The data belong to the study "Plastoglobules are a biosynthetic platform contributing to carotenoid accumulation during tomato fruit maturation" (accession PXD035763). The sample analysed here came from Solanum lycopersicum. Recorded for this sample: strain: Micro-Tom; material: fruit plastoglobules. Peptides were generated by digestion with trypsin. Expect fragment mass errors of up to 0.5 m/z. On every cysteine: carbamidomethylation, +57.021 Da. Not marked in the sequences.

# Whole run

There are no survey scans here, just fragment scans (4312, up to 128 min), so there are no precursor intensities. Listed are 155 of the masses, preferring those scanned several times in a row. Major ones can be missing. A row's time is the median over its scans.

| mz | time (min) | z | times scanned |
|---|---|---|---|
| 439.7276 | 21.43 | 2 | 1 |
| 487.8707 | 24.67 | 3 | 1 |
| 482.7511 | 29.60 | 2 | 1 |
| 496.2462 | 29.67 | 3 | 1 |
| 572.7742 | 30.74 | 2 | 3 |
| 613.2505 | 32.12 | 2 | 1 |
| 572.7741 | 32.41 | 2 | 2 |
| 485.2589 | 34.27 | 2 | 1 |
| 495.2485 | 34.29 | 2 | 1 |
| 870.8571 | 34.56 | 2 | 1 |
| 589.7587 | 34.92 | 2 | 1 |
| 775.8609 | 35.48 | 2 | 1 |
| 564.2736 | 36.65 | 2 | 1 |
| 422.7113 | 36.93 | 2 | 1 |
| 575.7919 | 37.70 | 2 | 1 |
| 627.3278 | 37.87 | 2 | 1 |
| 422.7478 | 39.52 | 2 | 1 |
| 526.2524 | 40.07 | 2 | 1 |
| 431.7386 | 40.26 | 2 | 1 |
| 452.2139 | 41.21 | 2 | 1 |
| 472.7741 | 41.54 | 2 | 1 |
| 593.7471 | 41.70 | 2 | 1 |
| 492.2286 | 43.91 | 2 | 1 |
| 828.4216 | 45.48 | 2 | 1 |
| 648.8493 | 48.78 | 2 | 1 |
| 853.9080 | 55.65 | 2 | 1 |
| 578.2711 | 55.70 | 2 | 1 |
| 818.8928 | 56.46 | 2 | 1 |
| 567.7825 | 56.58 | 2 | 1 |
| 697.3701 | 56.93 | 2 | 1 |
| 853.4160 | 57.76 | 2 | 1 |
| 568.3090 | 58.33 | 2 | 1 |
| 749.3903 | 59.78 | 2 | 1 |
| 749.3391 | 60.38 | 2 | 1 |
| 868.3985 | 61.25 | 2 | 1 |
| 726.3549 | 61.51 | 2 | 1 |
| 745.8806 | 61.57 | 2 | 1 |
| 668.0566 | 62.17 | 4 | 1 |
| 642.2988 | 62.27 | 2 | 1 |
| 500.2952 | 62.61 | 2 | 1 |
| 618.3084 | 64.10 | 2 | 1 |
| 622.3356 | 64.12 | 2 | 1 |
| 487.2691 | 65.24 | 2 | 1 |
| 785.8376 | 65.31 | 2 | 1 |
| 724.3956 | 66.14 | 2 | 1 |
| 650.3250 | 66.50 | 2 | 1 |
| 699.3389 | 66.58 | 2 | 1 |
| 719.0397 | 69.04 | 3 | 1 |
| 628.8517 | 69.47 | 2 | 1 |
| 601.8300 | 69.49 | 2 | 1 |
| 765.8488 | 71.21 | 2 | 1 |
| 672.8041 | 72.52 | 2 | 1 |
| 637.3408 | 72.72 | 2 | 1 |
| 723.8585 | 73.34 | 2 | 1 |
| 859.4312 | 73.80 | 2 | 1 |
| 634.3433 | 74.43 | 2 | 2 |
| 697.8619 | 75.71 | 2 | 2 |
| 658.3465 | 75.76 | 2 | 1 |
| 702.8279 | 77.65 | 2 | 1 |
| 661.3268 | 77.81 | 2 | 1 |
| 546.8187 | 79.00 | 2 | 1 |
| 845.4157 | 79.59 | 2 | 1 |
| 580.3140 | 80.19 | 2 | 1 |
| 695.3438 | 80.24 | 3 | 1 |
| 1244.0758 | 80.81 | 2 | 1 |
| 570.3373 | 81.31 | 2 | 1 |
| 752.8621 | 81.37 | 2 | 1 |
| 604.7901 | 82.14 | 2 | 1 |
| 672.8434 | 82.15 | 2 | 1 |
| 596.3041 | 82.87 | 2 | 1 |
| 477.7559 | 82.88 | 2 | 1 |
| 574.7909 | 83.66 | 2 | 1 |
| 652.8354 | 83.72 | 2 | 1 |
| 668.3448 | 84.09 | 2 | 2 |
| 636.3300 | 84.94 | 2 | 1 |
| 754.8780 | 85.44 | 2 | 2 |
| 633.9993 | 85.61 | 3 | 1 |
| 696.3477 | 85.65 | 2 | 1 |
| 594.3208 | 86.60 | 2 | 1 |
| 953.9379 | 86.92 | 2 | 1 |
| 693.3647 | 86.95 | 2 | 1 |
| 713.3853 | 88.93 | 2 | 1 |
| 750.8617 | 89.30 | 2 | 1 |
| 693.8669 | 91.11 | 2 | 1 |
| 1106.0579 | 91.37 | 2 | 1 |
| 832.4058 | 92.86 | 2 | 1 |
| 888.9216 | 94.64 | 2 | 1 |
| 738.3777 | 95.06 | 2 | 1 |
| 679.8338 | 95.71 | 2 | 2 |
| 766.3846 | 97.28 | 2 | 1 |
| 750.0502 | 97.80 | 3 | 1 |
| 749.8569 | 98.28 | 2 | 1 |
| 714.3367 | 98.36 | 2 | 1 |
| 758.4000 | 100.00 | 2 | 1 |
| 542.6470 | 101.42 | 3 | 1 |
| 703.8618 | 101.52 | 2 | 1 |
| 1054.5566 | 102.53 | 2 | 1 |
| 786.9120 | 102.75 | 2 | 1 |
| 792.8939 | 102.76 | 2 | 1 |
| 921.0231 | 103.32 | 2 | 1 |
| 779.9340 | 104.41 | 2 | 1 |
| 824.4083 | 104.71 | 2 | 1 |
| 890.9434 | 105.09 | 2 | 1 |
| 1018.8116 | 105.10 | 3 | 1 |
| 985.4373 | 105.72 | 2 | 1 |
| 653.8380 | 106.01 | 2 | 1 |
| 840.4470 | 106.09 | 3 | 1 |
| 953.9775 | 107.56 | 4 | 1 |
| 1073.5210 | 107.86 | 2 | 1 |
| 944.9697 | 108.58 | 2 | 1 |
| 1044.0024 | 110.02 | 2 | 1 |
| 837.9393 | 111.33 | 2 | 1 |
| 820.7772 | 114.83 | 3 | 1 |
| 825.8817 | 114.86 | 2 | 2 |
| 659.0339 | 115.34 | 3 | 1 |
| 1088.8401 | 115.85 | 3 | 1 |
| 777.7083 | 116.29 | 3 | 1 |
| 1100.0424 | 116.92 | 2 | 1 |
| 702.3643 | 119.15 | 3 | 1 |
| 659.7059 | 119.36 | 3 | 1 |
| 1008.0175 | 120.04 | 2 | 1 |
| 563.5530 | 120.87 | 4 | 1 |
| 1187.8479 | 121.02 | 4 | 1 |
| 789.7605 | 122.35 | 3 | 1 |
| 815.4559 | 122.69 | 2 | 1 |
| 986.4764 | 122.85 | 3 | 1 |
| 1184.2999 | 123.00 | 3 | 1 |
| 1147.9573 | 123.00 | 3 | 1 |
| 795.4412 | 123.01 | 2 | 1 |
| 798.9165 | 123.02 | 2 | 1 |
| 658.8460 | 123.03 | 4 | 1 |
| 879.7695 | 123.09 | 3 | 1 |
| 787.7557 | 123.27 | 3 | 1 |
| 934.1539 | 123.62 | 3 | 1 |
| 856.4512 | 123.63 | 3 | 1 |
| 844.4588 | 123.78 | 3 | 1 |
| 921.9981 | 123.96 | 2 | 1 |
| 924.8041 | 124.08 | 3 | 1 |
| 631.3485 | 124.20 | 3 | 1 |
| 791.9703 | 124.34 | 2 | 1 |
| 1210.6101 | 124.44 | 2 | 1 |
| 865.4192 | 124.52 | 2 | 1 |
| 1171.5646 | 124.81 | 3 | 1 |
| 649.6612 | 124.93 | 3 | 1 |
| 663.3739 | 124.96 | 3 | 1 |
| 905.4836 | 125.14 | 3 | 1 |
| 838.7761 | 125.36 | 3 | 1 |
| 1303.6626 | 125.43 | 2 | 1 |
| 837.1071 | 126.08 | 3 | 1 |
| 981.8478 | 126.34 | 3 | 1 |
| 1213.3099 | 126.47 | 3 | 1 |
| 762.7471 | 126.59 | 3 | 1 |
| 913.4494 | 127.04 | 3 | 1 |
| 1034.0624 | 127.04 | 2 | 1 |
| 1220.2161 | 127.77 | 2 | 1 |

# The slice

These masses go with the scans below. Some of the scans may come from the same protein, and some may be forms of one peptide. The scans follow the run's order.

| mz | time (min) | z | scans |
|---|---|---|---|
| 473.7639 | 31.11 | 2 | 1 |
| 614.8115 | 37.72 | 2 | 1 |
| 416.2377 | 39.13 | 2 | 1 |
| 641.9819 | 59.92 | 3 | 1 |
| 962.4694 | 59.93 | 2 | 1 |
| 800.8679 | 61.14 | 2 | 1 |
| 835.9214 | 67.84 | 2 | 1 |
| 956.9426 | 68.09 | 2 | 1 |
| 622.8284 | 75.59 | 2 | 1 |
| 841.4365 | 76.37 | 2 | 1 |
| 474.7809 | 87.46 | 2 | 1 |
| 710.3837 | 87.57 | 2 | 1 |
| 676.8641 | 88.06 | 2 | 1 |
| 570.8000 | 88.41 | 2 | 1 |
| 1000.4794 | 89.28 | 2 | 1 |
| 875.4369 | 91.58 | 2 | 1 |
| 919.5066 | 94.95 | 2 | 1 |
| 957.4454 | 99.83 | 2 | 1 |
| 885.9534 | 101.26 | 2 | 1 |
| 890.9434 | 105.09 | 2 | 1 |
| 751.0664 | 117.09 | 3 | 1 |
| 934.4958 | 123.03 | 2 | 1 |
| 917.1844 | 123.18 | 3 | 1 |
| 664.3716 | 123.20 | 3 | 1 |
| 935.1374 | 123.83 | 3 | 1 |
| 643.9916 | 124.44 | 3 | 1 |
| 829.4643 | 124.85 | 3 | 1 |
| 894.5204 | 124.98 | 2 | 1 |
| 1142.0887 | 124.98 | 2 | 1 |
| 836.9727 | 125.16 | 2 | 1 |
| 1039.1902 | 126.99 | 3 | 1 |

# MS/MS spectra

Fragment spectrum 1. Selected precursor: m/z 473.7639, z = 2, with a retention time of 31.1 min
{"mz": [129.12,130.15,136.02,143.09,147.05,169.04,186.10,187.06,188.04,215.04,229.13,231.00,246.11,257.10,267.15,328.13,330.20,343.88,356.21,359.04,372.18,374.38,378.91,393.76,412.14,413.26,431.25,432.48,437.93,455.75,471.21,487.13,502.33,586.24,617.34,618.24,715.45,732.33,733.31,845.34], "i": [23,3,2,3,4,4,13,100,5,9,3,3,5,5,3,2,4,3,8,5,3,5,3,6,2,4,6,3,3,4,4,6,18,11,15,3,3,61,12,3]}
Fragment assignments:
y1 +K: 147.05
y6: 732.33
y7 +L: 845.34
b2 +TL: 215.04
b5 +EQN: 586.24
y1-18: 129.12
y2-17: 231.00
a2: 187.06
y6 isotope: 733.31
Proposed peptide: TLEQNLTK
Confidence in the match: 35%
Alternatives: LTGQDALTK [20%]
The fragments do not clearly separate these candidates.

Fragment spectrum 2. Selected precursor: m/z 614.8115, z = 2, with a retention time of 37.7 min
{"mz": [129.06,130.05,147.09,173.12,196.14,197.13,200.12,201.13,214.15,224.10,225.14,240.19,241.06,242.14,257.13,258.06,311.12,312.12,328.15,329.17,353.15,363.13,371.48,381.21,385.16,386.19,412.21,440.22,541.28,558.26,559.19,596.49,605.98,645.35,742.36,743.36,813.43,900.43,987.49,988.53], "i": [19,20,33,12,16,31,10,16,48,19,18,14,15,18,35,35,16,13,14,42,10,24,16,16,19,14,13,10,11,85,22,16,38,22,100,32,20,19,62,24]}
Fragment assignments:
y1 +K: 147.09
y5: 558.26
y6 +S: 645.35
y7 +P: 742.36
y8 +A: 813.43
y9 +S: 900.43
y10 +S: 987.49
b2 +QL: 242.14
b3 +S: 329.17
y1-18: 129.06
y1-17: 130.05
y5-17: 541.28
b2-18: 224.10
b3-18: 311.12
a2: 214.15
parent-18^2: 605.98
y5 isotope: 559.19
y7 isotope: 743.36
y10 isotope: 988.53
Proposed peptide: QLSSAPSPGQEK
Confidence in the match: 99%
From: AB hydrolase-1 domain-containing protein (LOC101256939, A0A3Q7JP92)

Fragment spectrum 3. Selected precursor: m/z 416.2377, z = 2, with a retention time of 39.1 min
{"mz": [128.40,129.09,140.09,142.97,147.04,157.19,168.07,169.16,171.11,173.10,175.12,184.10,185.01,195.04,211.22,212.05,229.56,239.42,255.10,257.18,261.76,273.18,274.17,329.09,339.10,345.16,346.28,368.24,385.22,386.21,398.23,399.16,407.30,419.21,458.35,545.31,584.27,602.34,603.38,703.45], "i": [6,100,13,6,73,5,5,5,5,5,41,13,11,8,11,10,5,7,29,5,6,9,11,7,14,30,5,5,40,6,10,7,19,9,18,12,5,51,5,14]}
Fragment assignments:
y1 +R: 175.12
y2 +V: 274.17
y3 +A: 345.16
y4 +L: 458.35
y4^2: 229.56
y5 +S: 545.31
y5^2: 273.18
y6 +G: 602.34
y7 +T: 703.45
y2-17: 257.18
y6-18: 584.27
parent-18^2: 407.30
y6 isotope: 603.38
Proposed peptide: QTGSLAVR
Confidence in the match: 99%
From: V-type proton ATPase subunit C (LOC101251661, A0A3Q7FN07)

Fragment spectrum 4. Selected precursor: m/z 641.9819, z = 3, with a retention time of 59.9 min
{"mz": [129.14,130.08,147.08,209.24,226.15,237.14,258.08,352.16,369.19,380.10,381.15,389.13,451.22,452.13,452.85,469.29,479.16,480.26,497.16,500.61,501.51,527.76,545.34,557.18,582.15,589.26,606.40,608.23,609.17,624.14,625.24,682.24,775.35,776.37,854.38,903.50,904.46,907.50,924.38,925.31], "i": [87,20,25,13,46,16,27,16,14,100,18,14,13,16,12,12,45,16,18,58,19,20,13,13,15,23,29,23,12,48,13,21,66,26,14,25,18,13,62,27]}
Fragment assignments:
y1 +K: 147.08
y3 +LE: 389.13
y5 +SL: 589.26
y7 +GE: 775.35
y8 +K: 903.50
y8^2: 452.13
y9^2 +P: 500.61
b3 +(+42.01)-AEH: 380.10
b4 +V: 479.16
b5 +E: 608.23
b8 +NSD: 924.38
y1-18: 129.14
y2-18: 258.08
a3: 352.16
a4: 451.22
b3 isotope: 381.15
b4 isotope: 480.26
b5 isotope: 609.17
y7 isotope: 776.37
y8 isotope: 904.46
b8 isotope: 925.31
Proposed peptide: (+42.01)-AEHVENSDPKGESLLEK
Confidence in the match: 99%
From: Reticulon-like protein (LOC101262660, A0A3Q7EM48)

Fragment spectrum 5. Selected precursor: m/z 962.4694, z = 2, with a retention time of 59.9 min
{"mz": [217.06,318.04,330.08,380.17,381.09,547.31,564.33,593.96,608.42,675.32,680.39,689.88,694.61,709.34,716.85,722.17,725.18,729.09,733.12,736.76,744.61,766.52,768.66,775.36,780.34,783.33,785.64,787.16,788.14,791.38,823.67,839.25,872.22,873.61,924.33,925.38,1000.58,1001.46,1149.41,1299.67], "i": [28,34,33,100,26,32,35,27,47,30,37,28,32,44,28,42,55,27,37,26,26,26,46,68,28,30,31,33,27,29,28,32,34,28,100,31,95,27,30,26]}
Same neutral mass as scan 4, at another charge and at about the same time. Recurring here: scan 4's b3, b5, b8 and y7.
Fragment assignments:
y7: 775.36
y9 +PK: 1000.58
b3 +(+42.01)-AEH: 380.17
b5 +VE: 608.42
b6 +N: 722.17
b8 +SD: 924.33
b10 +PK: 1149.41
y12-17: 1299.67
b7-18: 791.38
b3 isotope: 381.09
b8 isotope: 925.38
y9 isotope: 1001.46
Proposed peptide: (+42.01)-AEHVENSDPKGESLLEK
Confidence in the match: 90%
From: Reticulon-like protein (LOC101262660, A0A3Q7EM48)

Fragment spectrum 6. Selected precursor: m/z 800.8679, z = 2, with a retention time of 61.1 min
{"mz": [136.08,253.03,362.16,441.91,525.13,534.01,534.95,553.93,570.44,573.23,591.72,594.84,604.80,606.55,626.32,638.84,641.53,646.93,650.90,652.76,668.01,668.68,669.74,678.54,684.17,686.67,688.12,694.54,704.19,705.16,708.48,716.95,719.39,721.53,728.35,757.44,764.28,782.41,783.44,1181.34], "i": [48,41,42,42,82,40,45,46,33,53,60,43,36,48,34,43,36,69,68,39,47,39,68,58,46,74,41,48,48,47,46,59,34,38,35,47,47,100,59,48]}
Fragment assignments:
y3 +NTK: 362.16
y4 +Y: 525.13
y5 +Y: 688.12
y11^2: 716.95
imm. Y: 136.08
Proposed peptide: APHDLYESYYNTK
Confidence in the match: 90%
From: Endoplasmin homolog (LOC101265819, A0A3Q7GBI5)

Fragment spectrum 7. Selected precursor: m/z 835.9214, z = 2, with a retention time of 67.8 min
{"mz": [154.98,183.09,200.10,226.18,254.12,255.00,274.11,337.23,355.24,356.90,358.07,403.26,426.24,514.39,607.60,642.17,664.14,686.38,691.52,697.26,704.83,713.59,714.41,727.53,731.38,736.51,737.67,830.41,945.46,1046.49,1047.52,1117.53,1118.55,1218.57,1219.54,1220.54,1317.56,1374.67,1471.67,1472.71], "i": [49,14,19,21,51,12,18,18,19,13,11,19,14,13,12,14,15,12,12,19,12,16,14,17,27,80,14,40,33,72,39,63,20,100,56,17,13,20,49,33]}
Fragment assignments:
y2 +VR: 274.11
y3 +E: 403.26
y6 +NVD: 731.38
y7 +V: 830.41
y8 +D: 945.46
y9 +T: 1046.49
y10 +A: 1117.53
y11 +T: 1218.57
y12 +V: 1317.56
y13 +G: 1374.67
y14 +P: 1471.67
y14^2: 736.51
b2 +AQ: 200.10
y14-18^2: 727.53
b2-17: 183.09
b4-17: 337.23
y9 isotope: 1047.52
y10 isotope: 1118.55
y11 isotope: 1219.54
y14 isotope: 1472.71
Proposed peptide: AQPGVTATDVNVDEVR
Confidence in the match: 99%
From: Rieske domain-containing protein (LOC101267576, A0A3Q7JM05)

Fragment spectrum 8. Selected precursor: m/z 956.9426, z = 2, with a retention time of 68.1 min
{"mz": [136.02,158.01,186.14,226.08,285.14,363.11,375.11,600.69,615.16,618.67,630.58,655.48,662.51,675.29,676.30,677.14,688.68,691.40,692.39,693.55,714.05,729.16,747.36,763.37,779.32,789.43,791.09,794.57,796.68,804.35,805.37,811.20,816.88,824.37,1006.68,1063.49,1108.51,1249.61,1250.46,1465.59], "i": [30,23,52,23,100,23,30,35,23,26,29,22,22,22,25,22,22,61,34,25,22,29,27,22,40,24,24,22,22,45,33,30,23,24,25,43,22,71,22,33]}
Fragment assignments:
y3 +SEK: 363.11
y7: 691.40
y8 +I: 804.35
y10 +SD: 1006.68
y11 +G: 1063.49
y13 +GE: 1249.61
y15 +SE: 1465.59
b2 +NA: 186.14
b3 +V: 285.14
a2: 158.01
imm. Y: 136.02
y7 isotope: 692.39
y13 isotope: 1250.46
Proposed peptide: NAVYSEGEGSDIGGTLSEK
Confidence in the match: 99%
From: Protein kinase domain-containing protein (A0A3Q7EQB2)

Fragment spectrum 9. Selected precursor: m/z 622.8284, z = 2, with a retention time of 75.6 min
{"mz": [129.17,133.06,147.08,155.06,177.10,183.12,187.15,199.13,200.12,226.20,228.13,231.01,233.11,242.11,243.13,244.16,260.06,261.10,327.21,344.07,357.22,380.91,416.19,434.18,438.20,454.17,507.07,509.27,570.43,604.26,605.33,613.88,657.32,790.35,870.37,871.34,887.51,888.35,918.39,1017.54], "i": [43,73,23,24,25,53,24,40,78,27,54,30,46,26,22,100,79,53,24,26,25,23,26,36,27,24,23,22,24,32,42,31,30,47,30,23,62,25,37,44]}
Fragment assignments:
y1 +K: 147.08
y2 +P: 244.16
y3 +I: 357.22
y6 +CLC: 790.35
y7 +Q: 918.39
y8 +V: 1017.54
y8^2: 509.27
b2 +QV: 228.13
b3 +V: 327.21
y1-18: 129.17
y2-18: 226.20
b4-17: 438.20
b7-18: 870.37
a2: 200.12
parent-18^2: 613.88
Proposed peptide: QVVQCLCIPK
Confidence in the match: 99%
From: Annexin D4-like (LOC101264862, A0A3Q7EM80)

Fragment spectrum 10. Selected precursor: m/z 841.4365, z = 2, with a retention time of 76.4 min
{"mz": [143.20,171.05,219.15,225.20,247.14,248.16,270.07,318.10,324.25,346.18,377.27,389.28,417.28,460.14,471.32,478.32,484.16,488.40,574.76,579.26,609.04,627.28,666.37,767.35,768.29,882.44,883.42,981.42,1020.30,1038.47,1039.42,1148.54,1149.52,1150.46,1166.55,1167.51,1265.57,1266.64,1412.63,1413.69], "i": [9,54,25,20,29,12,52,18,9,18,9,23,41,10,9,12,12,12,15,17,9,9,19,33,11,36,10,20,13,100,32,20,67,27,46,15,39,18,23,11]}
Fragment assignments:
y2 +TK: 248.16
y3 +E: 377.27
y4 +T: 478.32
y5 +T: 579.26
y6 +S: 666.37
y7 +T: 767.35
y8 +D: 882.44
y9 +V: 981.42
y10 +G: 1038.47
y11 +Q: 1166.55
y12 +V: 1265.57
y13 +F: 1412.63
b2 +VA: 171.05
b3 +V: 270.07
b4 +F: 417.28
y4-18: 460.14
y11-18: 1148.54
y11-17: 1149.52
y11-18^2: 574.76
b6-17: 627.28
a2: 143.20
a4: 389.28
a5: 488.40
y7 isotope: 768.29
y8 isotope: 883.42
y10 isotope: 1039.42
y11-17 isotope: 1150.46
y11 isotope: 1167.51
y12 isotope: 1266.64
y13 isotope: 1413.69
Proposed peptide: VAVFVQGVDTSTTETK
Confidence in the match: 99%
From: CCT-theta (LOC101262749, A0A3Q7EJA6)

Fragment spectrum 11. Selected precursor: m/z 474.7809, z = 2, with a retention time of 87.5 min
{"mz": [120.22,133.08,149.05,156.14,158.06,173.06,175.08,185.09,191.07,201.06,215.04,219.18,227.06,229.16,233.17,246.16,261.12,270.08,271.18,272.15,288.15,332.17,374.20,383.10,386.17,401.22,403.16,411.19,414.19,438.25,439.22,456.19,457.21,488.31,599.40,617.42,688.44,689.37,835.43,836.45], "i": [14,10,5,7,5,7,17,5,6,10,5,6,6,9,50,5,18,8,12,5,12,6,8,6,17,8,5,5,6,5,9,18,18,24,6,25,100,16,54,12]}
Fragment assignments:
y1 +R: 175.08
y2 +L: 288.15
y3 +I: 401.22
y4 +S: 488.31
y5 +E: 617.42
y6 +A: 688.44
y7 +F: 835.43
b2 +IF: 261.12
b3 +A: 332.17
y1-17: 158.06
y2-18: 270.08
y2-17: 271.18
y5-18: 599.40
a2: 233.17
imm. F: 120.22
y6 isotope: 689.37
y7 isotope: 836.45
Proposed peptide: IFAESILR
Confidence in the match: 99%
From: V-type proton ATPase subunit C (LOC101251661, A0A3Q7FN07)

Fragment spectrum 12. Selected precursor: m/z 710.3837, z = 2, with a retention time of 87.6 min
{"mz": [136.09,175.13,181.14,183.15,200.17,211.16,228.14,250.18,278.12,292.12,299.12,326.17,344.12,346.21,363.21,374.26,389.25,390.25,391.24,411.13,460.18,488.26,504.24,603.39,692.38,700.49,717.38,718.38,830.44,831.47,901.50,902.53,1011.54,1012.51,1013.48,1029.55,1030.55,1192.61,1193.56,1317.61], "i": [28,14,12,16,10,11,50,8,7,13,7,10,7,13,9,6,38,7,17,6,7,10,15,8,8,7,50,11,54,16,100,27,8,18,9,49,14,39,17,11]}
Fragment assignments:
y1 +R: 175.13
y3 +TL: 389.25
y4 +D: 504.24
y5 +V: 603.39
y6 +N: 717.38
y7 +I: 830.44
y8 +A: 901.50
y9 +Q: 1029.55
y10 +Y: 1192.61
b2 +LN: 228.14
b3 +Y: 391.24
y6-17: 700.49
y9-18: 1011.54
y9-17: 1012.51
b2-17: 211.16
b3-17: 374.26
a2: 200.17
a3: 363.21
imm. Y: 136.09
y3 isotope: 390.25
y6 isotope: 718.38
y7 isotope: 831.47
y8 isotope: 902.53
y9 isotope: 1030.55
y10 isotope: 1193.56
Proposed peptide: LNYQAINVDTLR
Confidence in the match: 99%
From: Plastid lipid-associated protein/fibrillin conserved domain-containing protein (LOC101251147, A0A3Q7IWK3)

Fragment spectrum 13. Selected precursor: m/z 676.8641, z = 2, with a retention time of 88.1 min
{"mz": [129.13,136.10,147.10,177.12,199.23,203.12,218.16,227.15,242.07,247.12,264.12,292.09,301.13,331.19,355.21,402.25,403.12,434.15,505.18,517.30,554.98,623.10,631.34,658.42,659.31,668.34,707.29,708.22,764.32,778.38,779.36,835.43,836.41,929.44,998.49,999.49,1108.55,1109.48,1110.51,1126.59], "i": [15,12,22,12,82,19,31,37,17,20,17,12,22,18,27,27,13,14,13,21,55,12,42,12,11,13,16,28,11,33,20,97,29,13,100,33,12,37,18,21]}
Fragment assignments:
y1 +K: 147.10
y2 +A: 218.16
y3 +I: 331.19
y4 +A: 402.25
y5 +D: 517.30
y6 +N: 631.34
y7 +F: 778.38
y8 +G: 835.43
y9 +Y: 998.49
y10 +Q: 1126.59
b2 +LL: 227.15
b3 +Q: 355.21
y1-18: 129.13
y10-18: 1108.55
y10-17: 1109.48
y10-18^2: 554.98
a2: 199.23
imm. Y: 136.10
y7 isotope: 779.36
y9 isotope: 999.49
y10-17 isotope: 1110.51
Proposed peptide: LLQYGFNDAIAK
Confidence in the match: 99%
From: Sugar phosphate transporter domain-containing protein (A0A3Q7IBM9)

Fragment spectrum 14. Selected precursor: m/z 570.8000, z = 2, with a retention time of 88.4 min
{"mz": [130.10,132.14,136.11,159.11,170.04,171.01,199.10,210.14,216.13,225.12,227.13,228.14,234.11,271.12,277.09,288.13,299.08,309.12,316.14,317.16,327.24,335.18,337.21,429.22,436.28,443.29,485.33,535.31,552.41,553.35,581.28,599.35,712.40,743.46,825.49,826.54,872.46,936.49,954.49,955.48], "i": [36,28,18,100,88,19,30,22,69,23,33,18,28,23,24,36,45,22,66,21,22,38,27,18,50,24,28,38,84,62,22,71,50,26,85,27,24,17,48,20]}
Fragment assignments:
y2 +SK: 234.11
y3 +T: 335.18
y4 +T: 436.28
y5 +Y: 599.35
y6 +I: 712.40
y7 +L: 825.49
y8 +E: 954.49
b2 +WE: 316.14
b3 +L: 429.22
y1-17: 130.10
y5-18: 581.28
y8-18: 936.49
a2: 288.13
imm. Y: 136.11
y7 isotope: 826.54
y8 isotope: 955.48
Proposed peptide: WELIYTTSK
Confidence in the match: 99%
From: Plastid lipid-associated protein/fibrillin conserved domain-containing protein (LOC101251147, A0A3Q7IWK3)

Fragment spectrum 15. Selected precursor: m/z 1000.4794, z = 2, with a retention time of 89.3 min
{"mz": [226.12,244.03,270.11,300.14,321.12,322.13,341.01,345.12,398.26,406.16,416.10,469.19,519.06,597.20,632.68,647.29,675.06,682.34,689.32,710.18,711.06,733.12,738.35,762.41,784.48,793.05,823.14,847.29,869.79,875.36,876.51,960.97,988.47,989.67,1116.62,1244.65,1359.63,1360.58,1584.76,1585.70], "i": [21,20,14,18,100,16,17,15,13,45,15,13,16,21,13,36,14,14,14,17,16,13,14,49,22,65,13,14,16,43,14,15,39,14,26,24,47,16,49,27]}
Fragment assignments:
y3 +ACR: 406.16
y5 +QI: 647.29
y6 +D: 762.41
y7 +I: 875.36
y8 +I: 988.47
y9 +Q: 1116.62
y10 +Q: 1244.65
y11 +D: 1359.63
y13 +PQ: 1584.76
y13^2: 793.05
b3 +GAD: 244.03
b5 +AT: 416.10
b3-18: 226.12
b5-18: 398.26
b8-18: 738.35
y7 isotope: 876.51
y8 isotope: 989.67
y11 isotope: 1360.58
y13 isotope: 1585.70
Proposed peptide: GADATPQDQQIIDQIACR
Confidence in the match: 99%
From: Plastid lipid-associated protein/fibrillin conserved domain-containing protein (LOC101251147, A0A3Q7IWK3)

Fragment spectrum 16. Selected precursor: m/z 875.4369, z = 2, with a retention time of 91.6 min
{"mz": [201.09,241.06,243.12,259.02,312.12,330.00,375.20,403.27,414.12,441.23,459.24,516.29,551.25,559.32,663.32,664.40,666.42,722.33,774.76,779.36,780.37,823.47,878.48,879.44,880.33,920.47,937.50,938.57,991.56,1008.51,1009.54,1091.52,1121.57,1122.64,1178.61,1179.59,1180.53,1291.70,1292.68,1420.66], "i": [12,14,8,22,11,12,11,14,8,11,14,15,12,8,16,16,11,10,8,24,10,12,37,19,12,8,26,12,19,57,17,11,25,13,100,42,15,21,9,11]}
Fragment assignments:
y3 +AER: 375.20
y5 +AL: 559.32
y6 +Y: 722.33
y7 +T: 823.47
y8 +N: 937.50
y9 +A: 1008.51
y10 +L: 1121.57
y11 +G: 1178.61
y12 +I: 1291.70
y13 +E: 1420.66
b2 +EA: 201.09
b3 +E: 330.00
b4 +E: 459.24
y8-17: 920.47
y9-17: 991.56
b3-18: 312.12
b4-18: 441.23
y8 isotope: 938.57
y9 isotope: 1009.54
y10 isotope: 1122.64
y11 isotope: 1179.59
y12 isotope: 1292.68
Proposed peptide: EAEEIGLANTYALAER
Confidence in the match: 99%
From: Mce/MlaD domain-containing protein (LOC101248936, A0A3Q7FT43)

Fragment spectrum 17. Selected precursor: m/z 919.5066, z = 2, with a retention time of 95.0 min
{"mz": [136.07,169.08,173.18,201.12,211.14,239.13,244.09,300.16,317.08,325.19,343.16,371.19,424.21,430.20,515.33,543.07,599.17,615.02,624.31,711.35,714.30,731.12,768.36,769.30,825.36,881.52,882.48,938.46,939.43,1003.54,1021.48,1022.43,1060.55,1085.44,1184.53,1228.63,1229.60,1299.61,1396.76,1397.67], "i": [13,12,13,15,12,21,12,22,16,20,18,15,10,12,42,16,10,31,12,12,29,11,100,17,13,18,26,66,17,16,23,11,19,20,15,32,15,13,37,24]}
Fragment assignments:
y5: 515.33
y9: 1003.54
y10 +G: 1060.55
y12 +PA: 1228.63
y12^2: 615.02
y13 +A: 1299.61
y14 +P: 1396.76
b2 +TV: 201.12
b3 +V: 300.16
b4 +A: 371.19
b5-18: 424.21
a2: 173.18
a4: 343.16
imm. Y: 136.07
y12 isotope: 1229.60
y14 isotope: 1397.67
Proposed peptide: TVVAAPAPAGPYIDPASIK
Confidence in the match: 99%
From: Protein kinase domain-containing protein (A0A3Q7EQB2)

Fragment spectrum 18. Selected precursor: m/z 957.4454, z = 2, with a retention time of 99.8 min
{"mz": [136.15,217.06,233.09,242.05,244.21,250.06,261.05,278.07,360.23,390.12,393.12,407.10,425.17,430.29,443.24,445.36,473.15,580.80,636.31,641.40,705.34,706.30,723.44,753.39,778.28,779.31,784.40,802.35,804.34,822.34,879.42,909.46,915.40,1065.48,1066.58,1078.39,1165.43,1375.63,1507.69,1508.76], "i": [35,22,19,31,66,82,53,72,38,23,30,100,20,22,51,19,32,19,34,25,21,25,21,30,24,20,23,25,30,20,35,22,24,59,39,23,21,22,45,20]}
Fragment assignments:
y2 +PK: 244.21
y4 +SV: 430.29
y6 +IY: 706.30
y9 +PFD: 1065.48
y13: 1507.69
b2 +NY: 278.07
b3 +E: 407.10
y7-17: 804.34
b2-17: 261.05
b3-17: 390.12
a2: 250.06
imm. Y: 136.15
y9 isotope: 1066.58
y13 isotope: 1508.76
Proposed peptide: NYEPSEEPFDIYSVPK
Confidence in the match: 90%
From: Protein kinase domain-containing protein (A0A3Q7EUR6)

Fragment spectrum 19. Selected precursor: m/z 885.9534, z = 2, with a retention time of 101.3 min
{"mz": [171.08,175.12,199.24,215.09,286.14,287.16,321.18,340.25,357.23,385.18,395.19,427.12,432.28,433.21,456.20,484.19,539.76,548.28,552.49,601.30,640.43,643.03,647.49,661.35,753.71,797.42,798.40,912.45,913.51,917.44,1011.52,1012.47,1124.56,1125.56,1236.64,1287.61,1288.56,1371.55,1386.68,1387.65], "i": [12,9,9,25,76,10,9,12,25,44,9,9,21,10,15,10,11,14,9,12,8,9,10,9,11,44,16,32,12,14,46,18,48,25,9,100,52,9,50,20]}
Fragment assignments:
y1 +R: 175.12
y3 +KE: 432.28
y6 +SYD: 797.42
y7 +D: 912.45
y8 +V: 1011.52
y9 +L: 1124.56
y10 +Y: 1287.61
y11 +V: 1386.68
b2 +VD: 215.09
b3 +A: 286.14
b4 +V: 385.18
b5 +V: 484.19
b6 +Y: 647.49
a4: 357.23
a5: 456.20
y6 isotope: 798.40
y7 isotope: 913.51
y8 isotope: 1012.47
y9 isotope: 1125.56
y10 isotope: 1288.56
y11 isotope: 1387.65
Proposed peptide: VDAVVYLVDSYDKER
Confidence in the match: 99%
From: GTP-binding protein SAR1A (LOC101244997, A0A3Q7EQ86)

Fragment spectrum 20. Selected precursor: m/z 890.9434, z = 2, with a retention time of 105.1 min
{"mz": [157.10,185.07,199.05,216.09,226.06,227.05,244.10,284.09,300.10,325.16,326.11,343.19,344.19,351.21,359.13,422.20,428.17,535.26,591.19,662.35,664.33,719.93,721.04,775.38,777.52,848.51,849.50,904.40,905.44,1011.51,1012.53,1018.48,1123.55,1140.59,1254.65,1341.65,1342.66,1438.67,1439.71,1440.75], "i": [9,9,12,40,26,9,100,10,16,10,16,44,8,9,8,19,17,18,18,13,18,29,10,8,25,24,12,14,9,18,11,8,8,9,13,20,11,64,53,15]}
Fragment assignments:
y3 +GFK: 351.21
y5 +IA: 535.26
y6 +E: 664.33
y7 +L: 777.52
y8 +A: 848.51
y9 +Y: 1011.51
y11 +DQ: 1254.65
y12 +S: 1341.65
y13 +P: 1438.67
y13^2: 719.93
b2 +NE: 244.10
b3 +V: 343.19
y12-18^2: 662.35
b2-18: 226.06
b3-18: 325.16
b3-17: 326.11
a2: 216.09
y4 or b4-18: 422.20
y8 isotope: 849.50
y9 isotope: 1012.53
y12 isotope: 1342.66
y13 isotope: 1439.71
Proposed peptide: NEVPSDQYALEIAGFK
Confidence in the match: 99%
From: GST N-terminal domain-containing protein (LOC101255233, A0A3Q7ITM1)

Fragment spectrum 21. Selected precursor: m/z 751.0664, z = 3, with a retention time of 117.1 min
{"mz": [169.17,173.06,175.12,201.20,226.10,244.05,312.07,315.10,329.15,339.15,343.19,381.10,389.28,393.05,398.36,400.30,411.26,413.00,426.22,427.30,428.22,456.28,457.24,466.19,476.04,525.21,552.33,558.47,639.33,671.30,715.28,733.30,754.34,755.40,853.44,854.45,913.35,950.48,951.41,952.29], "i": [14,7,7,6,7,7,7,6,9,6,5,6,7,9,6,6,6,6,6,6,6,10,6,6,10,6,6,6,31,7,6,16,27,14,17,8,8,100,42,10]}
Fragment assignments:
y1 +R: 175.12
y3 +LT: 389.28
y4 +Y: 552.33
y5 +S: 639.33
y6 +D: 754.34
y7 +V: 853.44
y7^2: 427.30
y8 +P: 950.48
y8^2: 476.04
b3 +VSG: 244.05
b4 +V: 343.19
b5 +L: 456.28
b2-18: 169.17
b3-18: 226.10
y6 isotope: 755.40
y7 isotope: 854.45
y8 isotope: 951.41
Proposed peptide: VSGVLSSSLTVDGVPVDSYLTR
Confidence in the match: 99%
From: V-type proton ATPase subunit C (LOC101251661, A0A3Q7FN07)

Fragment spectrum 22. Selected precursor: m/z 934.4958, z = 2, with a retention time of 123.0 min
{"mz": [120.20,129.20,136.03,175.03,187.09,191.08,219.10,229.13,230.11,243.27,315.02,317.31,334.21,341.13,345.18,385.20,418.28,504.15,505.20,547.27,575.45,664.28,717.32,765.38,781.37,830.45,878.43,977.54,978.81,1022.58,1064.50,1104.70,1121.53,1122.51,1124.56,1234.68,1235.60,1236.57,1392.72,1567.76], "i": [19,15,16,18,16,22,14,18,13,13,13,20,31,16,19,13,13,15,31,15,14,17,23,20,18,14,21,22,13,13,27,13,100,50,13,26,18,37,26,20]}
Fragment assignments:
y3 +LGK: 317.31
y4 +T: 418.28
y5 +S: 505.20
y7 +FI: 765.38
y8 +L: 878.43
y10 +EN: 1121.53
y11 +D: 1236.57
y13 +GV: 1392.72
b2 +AF: 219.10
y2-17: 187.09
b4-18: 345.18
a2: 191.08
imm. F: 120.20
y10 isotope: 1122.51
Proposed peptide: AFSGLGVDENLFISTLGK
Confidence in the match: 99%
From: Annexin D4-like (LOC101264862, A0A3Q7EM80)

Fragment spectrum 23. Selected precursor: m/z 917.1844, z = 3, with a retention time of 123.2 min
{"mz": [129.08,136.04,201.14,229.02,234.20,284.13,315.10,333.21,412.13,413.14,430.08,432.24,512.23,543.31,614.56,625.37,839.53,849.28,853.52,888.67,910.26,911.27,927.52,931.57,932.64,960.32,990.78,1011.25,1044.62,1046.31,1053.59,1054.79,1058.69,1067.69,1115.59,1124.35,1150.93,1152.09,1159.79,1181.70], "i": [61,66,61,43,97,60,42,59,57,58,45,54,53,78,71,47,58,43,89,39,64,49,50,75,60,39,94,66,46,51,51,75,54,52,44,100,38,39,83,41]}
Fragment assignments:
y2 +SK: 234.20
y3 +V: 333.21
y4 +V: 432.24
y9: 931.57
y10 +L: 1044.62
y11 +H: 1181.70
y16^2: 849.28
y19^2 +PAD: 990.78
y20^2 +K: 1054.79
b2 +DL: 229.02
b5 +SNL: 543.31
b10: 1053.59
b16^2: 853.52
b17^2 +L: 910.26
b19^2 +TT: 1011.25
b20^2 +L: 1067.69
b21^2 +L: 1124.35
b22^2 +A: 1159.79
y1-18: 129.08
b4-18: 412.13
a2: 201.14
Proposed peptide: DLSNLVKPADVVTSEHLTTLLAVVSK
Confidence in the match: 99%
From: V-type proton ATPase subunit C (LOC101251661, A0A3Q7FN07)

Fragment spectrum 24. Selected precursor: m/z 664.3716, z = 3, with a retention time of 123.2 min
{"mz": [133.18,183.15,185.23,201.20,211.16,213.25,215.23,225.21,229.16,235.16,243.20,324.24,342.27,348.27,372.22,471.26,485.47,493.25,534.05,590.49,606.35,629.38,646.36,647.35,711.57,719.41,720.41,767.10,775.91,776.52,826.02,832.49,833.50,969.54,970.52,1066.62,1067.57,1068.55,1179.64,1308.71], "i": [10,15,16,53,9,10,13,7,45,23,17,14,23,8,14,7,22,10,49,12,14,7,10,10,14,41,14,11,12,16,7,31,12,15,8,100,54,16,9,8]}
Fragment assignments:
y4: 493.25
y5 +L: 606.35
y6 +L: 719.41
y7 +I: 832.49
y8 +H: 969.54
y8^2: 485.47
y9 +P: 1066.62
y9^2: 534.05
y10 +L: 1179.64
y10^2: 590.49
y11 +E: 1308.71
y12^2 +L: 711.57
y13^2 +E: 775.91
b2 +EV: 229.16
b3 +L: 342.27
y13-18^2: 767.10
b2-18: 211.16
b3-18: 324.24
a2: 201.20
y6 isotope: 720.41
y7 isotope: 833.50
y8 isotope: 970.52
y9 isotope: 1067.57
Proposed peptide: EVLVELELPHILLSCAR
Confidence in the match: 99%
From: GST N-terminal domain-containing protein (LOC101255233, A0A3Q7ITM1)

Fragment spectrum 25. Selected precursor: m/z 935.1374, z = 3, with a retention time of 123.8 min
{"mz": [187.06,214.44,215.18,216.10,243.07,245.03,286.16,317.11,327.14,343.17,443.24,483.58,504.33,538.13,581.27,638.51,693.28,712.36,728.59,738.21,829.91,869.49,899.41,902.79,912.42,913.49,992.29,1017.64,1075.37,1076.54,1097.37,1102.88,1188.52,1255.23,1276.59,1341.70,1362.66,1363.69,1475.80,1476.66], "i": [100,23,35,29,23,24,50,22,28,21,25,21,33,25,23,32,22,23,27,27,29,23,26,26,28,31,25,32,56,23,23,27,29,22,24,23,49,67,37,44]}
Fragment assignments:
y5: 504.33
y7 +HA: 712.36
y9 +AE: 912.42
y10 +Y: 1075.37
y10^2: 538.13
y11 +L: 1188.52
y12^2 +S: 638.51
y13 +S: 1362.66
y14 +I: 1475.80
y14^2: 738.21
y19^2: 1017.64
y21^2 +GL: 1102.88
b2 +TL: 215.18
b3 +A: 286.16
y3-17: 343.17
a2: 187.06
y10 isotope: 1076.54
Proposed peptide: TLAENAGLNAMEIISSLYAEHASGNVK
Confidence in the match: 90%
From: CCT-theta (LOC101262749, A0A3Q7EJA6)

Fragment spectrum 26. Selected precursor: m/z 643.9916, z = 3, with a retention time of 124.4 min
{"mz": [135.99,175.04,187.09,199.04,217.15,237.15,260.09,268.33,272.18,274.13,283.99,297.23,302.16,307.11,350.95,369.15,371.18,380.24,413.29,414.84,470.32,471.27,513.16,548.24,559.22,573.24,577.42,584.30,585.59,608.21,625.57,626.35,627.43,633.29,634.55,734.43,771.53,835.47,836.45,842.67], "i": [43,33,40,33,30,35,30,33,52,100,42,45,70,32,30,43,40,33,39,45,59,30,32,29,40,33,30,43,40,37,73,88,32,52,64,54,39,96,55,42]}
Fragment assignments:
y1 +R: 175.04
y2 +P: 272.18
y3 +V: 371.18
y4 +V: 470.32
y5 +Y: 633.29
y6 +T: 734.43
y7 +T: 835.47
b2 +DW: 302.16
b9^2: 548.24
a2: 274.13
imm. Y: 135.99
y7 isotope: 836.45
Proposed peptide: DWLSSYETLTTYVVPR
Confidence in the match: 99%
From: V-type proton ATPase subunit C (LOC101251661, A0A3Q7FN07)

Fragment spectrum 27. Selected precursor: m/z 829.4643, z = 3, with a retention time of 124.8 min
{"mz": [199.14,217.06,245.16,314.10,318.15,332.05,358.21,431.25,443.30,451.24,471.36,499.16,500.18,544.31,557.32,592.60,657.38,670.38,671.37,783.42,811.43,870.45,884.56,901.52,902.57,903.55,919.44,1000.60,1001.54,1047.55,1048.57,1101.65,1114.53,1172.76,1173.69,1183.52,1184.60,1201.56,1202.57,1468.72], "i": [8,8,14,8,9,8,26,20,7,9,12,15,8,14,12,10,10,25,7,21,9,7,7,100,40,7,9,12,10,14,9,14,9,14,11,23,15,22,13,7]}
Fragment assignments:
y3 +GNK: 318.15
y4 +L: 431.25
y5 +I: 544.31
y6 +L: 657.38
y8 +PF: 901.52
y8^2: 451.24
y9 +V: 1000.60
y10 +T: 1101.65
y11 +A: 1172.76
b5: 557.32
b6 +L: 670.38
b7 +L: 783.42
b8 +S: 870.45
b10 +DE: 1114.53
b11 +S: 1201.56
y8-17: 884.56
b11-18: 1183.52
b14-18: 1468.72
b6 isotope: 671.37
y8 isotope: 902.57
y11 isotope: 1173.69
b11-18 isotope: 1184.60
b11 isotope: 1202.57
Proposed peptide: KELDALLSDESLATVPFLILGNK
Confidence in the match: 99%
From: GTP-binding protein SAR1A (LOC101244997, A0A3Q7EQ86)

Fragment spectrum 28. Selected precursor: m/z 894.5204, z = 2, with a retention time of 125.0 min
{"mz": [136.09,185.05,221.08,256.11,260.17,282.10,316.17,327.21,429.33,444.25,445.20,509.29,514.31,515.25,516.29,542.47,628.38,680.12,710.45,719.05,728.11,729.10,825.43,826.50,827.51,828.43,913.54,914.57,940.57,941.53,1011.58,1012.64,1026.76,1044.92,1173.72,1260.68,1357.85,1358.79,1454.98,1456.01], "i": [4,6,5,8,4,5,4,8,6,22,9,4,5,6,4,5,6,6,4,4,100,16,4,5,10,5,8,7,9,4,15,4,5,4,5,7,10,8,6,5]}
Fragment assignments:
y2 +IK: 260.17
y4 +PS: 444.25
y5 +A: 515.25
y6 +L: 628.38
y8 +VV: 826.50
y9 +S: 913.54
y10 +L: 1026.76
y10^2: 514.31
y11 +F: 1173.72
y12 +S: 1260.68
y13 +P: 1357.85
y14 +P: 1454.98
y14^2: 728.11
b2 +YG: 221.08
y7-17: 710.45
y14-18^2: 719.05
b3-18: 316.17
y13 isotope: 1358.79
y14 isotope: 1456.01
Proposed peptide: YGLPPSFLSVVLAPSIK
Confidence in the match: 99%
From: V-type proton ATPase subunit C (LOC101251661, A0A3Q7FN07)

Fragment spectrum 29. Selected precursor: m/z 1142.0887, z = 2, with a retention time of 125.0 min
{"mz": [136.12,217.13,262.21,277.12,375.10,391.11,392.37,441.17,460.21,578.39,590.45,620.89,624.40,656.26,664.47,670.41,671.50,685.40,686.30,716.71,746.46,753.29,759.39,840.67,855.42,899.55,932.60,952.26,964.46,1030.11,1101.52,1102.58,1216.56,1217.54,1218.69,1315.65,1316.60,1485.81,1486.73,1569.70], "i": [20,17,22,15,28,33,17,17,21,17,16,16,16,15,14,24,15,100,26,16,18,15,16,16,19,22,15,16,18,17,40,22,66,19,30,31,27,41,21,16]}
Fragment assignments:
y2 +SR: 262.21
y6: 685.40
y8 +TL: 899.55
y10 +SD: 1101.52
y11 +D: 1216.56
y12 +V: 1315.65
y14 +GL: 1485.81
b2 +YL: 277.12
b3 +N: 391.11
b7: 855.42
y6 isotope: 686.30
y10 isotope: 1102.58
y11 isotope: 1217.54
y12 isotope: 1316.60
y14 isotope: 1486.73
Proposed peptide: YLNFLM(+15.99)GLVDSDTLPLNVSR
Confidence in the match: 99%
From: Endoplasmin homolog (LOC101265819, A0A3Q7GBI5)

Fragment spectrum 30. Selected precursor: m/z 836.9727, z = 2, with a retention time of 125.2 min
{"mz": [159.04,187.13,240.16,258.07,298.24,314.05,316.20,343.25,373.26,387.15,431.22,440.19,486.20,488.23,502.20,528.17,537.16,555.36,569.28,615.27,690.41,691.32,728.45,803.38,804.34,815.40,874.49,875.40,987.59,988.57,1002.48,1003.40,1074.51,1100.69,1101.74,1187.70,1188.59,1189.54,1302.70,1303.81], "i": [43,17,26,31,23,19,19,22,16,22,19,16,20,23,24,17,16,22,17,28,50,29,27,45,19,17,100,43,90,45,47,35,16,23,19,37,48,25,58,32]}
Fragment assignments:
y3 +LIK: 373.26
y4 +D: 488.23
y6 +SD: 690.41
y7 +L: 803.38
y8 +A: 874.49
y9 +L: 987.59
y10 +L: 1100.69
y11 +S: 1187.70
y12 +D: 1302.70
b3 +VGT: 258.07
b5 +LD: 486.20
b3-18: 240.16
b6-18: 555.36
a4: 343.25
y6 isotope: 691.32
y7 isotope: 804.34
y8 isotope: 875.40
y9 isotope: 988.57
y10 isotope: 1101.74
y12 isotope: 1303.81
Proposed peptide: VGTLDSLLALSDDLIK
Confidence in the match: 99%
From: V-type proton ATPase subunit C (LOC101251661, A0A3Q7FN07)

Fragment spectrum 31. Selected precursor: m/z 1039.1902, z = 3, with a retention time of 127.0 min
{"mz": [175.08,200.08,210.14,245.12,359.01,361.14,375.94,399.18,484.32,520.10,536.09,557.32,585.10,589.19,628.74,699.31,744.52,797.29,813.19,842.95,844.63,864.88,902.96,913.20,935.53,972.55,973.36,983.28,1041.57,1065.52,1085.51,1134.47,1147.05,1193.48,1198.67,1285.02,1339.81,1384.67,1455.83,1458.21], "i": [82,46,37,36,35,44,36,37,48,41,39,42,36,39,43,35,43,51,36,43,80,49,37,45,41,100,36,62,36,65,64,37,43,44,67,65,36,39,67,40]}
Fragment assignments:
y1 +R: 175.08
y7: 844.63
y8 +Q: 972.55
y9 +L: 1085.51
y10 +L: 1198.67
y12 +GE: 1384.67
y13 +A: 1455.83
b2 +AQ: 200.08
b6: 699.31
b23^2: 1193.48
y8 isotope: 973.36
Proposed peptide: AQQEEIGDGANLTVSFAGELLQNAEELIR
Confidence in the match: 90%
From: CCT-theta (LOC101262749, A0A3Q7EJA6)

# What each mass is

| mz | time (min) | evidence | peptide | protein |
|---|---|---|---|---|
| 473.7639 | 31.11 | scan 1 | TLEQNLTK (only a guess) | - |
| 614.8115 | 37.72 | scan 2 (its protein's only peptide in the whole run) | QLSSAPSPGQEK | AB hydrolase-1 domain-containing protein (A0A3Q7JP92) (rests on one peptide) |
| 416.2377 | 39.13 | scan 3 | QTGSLAVR | V-type proton ATPase subunit C (A0A3Q7FN07) |
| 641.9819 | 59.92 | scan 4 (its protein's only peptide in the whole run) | (+42.01)-AEHVENSDPKGESLLEK | Reticulon-like protein (A0A3Q7EM48) (rests on one peptide) |
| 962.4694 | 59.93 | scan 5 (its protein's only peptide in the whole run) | (+42.01)-AEHVENSDPKGESLLEK | Reticulon-like protein (A0A3Q7EM48) (rests on one peptide) |
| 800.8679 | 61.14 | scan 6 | APHDLYESYYNTK | Endoplasmin homolog (A0A3Q7GBI5) |
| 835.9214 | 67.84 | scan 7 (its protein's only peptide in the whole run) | AQPGVTATDVNVDEVR | Rieske domain-containing protein (A0A3Q7JM05) (rests on one peptide) |
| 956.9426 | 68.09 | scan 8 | NAVYSEGEGSDIGGTLSEK | Protein kinase domain-containing protein (A0A3Q7EQB2) |
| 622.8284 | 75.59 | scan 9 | QVVQCLCIPK | Annexin D4-like (A0A3Q7EM80) |
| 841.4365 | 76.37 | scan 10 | VAVFVQGVDTSTTETK | CCT-theta (A0A3Q7EJA6) |
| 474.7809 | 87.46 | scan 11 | IFAESILR | V-type proton ATPase subunit C (A0A3Q7FN07) |
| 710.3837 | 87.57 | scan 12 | LNYQAINVDTLR | Plastid lipid-associated protein/fibrillin conserved domain-containing protein (A0A3Q7IWK3) |
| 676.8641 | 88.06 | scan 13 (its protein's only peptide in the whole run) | LLQYGFNDAIAK | Sugar phosphate transporter domain-containing protein (A0A3Q7IBM9) (rests on one peptide) |
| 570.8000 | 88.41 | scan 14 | WELIYTTSK | Plastid lipid-associated protein/fibrillin conserved domain-containing protein (A0A3Q7IWK3) |
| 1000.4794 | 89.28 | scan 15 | GADATPQDQQIIDQIACR | Plastid lipid-associated protein/fibrillin conserved domain-containing protein (A0A3Q7IWK3) |
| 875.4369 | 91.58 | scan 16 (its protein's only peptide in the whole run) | EAEEIGLANTYALAER | Mce/MlaD domain-containing protein (A0A3Q7FT43) (rests on one peptide) |
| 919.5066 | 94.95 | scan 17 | TVVAAPAPAGPYIDPASIK | Protein kinase domain-containing protein (A0A3Q7EQB2) |
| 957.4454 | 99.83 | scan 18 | NYEPSEEPFDIYSVPK | Protein kinase domain-containing protein (A0A3Q7EUR6) |
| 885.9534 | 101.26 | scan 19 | VDAVVYLVDSYDKER | GTP-binding protein SAR1A (A0A3Q7EQ86) |
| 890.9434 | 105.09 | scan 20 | NEVPSDQYALEIAGFK | GST N-terminal domain-containing protein (A0A3Q7ITM1) |
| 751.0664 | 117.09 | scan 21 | VSGVLSSSLTVDGVPVDSYLTR | V-type proton ATPase subunit C (A0A3Q7FN07) |
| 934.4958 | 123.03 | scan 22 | AFSGLGVDENLFISTLGK | Annexin D4-like (A0A3Q7EM80) |
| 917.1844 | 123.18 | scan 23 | DLSNLVKPADVVTSEHLTTLLAVVSK | V-type proton ATPase subunit C (A0A3Q7FN07) |
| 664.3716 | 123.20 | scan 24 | EVLVELELPHILLSCAR | GST N-terminal domain-containing protein (A0A3Q7ITM1) |
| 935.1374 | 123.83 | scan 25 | TLAENAGLNAMEIISSLYAEHASGNVK | CCT-theta (A0A3Q7EJA6) |
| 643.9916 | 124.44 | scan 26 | DWLSSYETLTTYVVPR | V-type proton ATPase subunit C (A0A3Q7FN07) |
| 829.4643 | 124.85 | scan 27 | KELDALLSDESLATVPFLILGNK | GTP-binding protein SAR1A (A0A3Q7EQ86) |
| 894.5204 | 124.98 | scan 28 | YGLPPSFLSVVLAPSIK | V-type proton ATPase subunit C (A0A3Q7FN07) |
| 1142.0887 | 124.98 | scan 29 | YLNFLM(+15.99)GLVDSDTLPLNVSR | Endoplasmin homolog (A0A3Q7GBI5) |
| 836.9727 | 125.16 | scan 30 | VGTLDSLLALSDDLIK | V-type proton ATPase subunit C (A0A3Q7FN07) |
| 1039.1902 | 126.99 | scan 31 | AQQEEIGDGANLTVSFAGELLQNAEELIR | CCT-theta (A0A3Q7EJA6) |

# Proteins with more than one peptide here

- Scans 3, 11, 21, 23, 26, 28 and 30: 7 peptides of V-type proton ATPase subunit C (LOC101251661, A0A3Q7FN07). These scans cover residues 48-63, 85-106, 159-192, 197-212 and 303-327 of its 376 residues.
- Scans 6 and 29: 2 peptides of Endoplasmin homolog (LOC101265819, A0A3Q7GBI5). These scans cover residues 404-416 and 440-459 of its 812 residues.
- Scans 8 and 17: 2 peptides of Protein kinase domain-containing protein (A0A3Q7EQB2). These scans cover residues 28-46 and 316-334 of its 1230 residues.
- Scans 9 and 22: 2 peptides of Annexin D4-like (LOC101264862, A0A3Q7EM80). These scans cover residues 13-30 and 232-241 of its 316 residues.
- Scans 10, 25 and 31: 3 peptides of CCT-theta (LOC101262749, A0A3Q7EJA6). These scans cover residues 87-115, 237-252 and 449-475 of its 541 residues.
- Scans 12, 14 and 15: 3 peptides of Plastid lipid-associated protein/fibrillin conserved domain-containing protein (LOC101251147, A0A3Q7IWK3). These scans cover residues 80-97, 117-125 and 140-151 of its 234 residues.
- Scans 19 and 27: 2 peptides of GTP-binding protein SAR1A (LOC101244997, A0A3Q7EQ86). These scans cover residues 88-102 and 108-130 of its 193 residues.
- Scans 20 and 24: 2 peptides of GST N-terminal domain-containing protein (LOC101255233, A0A3Q7ITM1). These scans cover residues 129-144 and 294-310 of its 331 residues.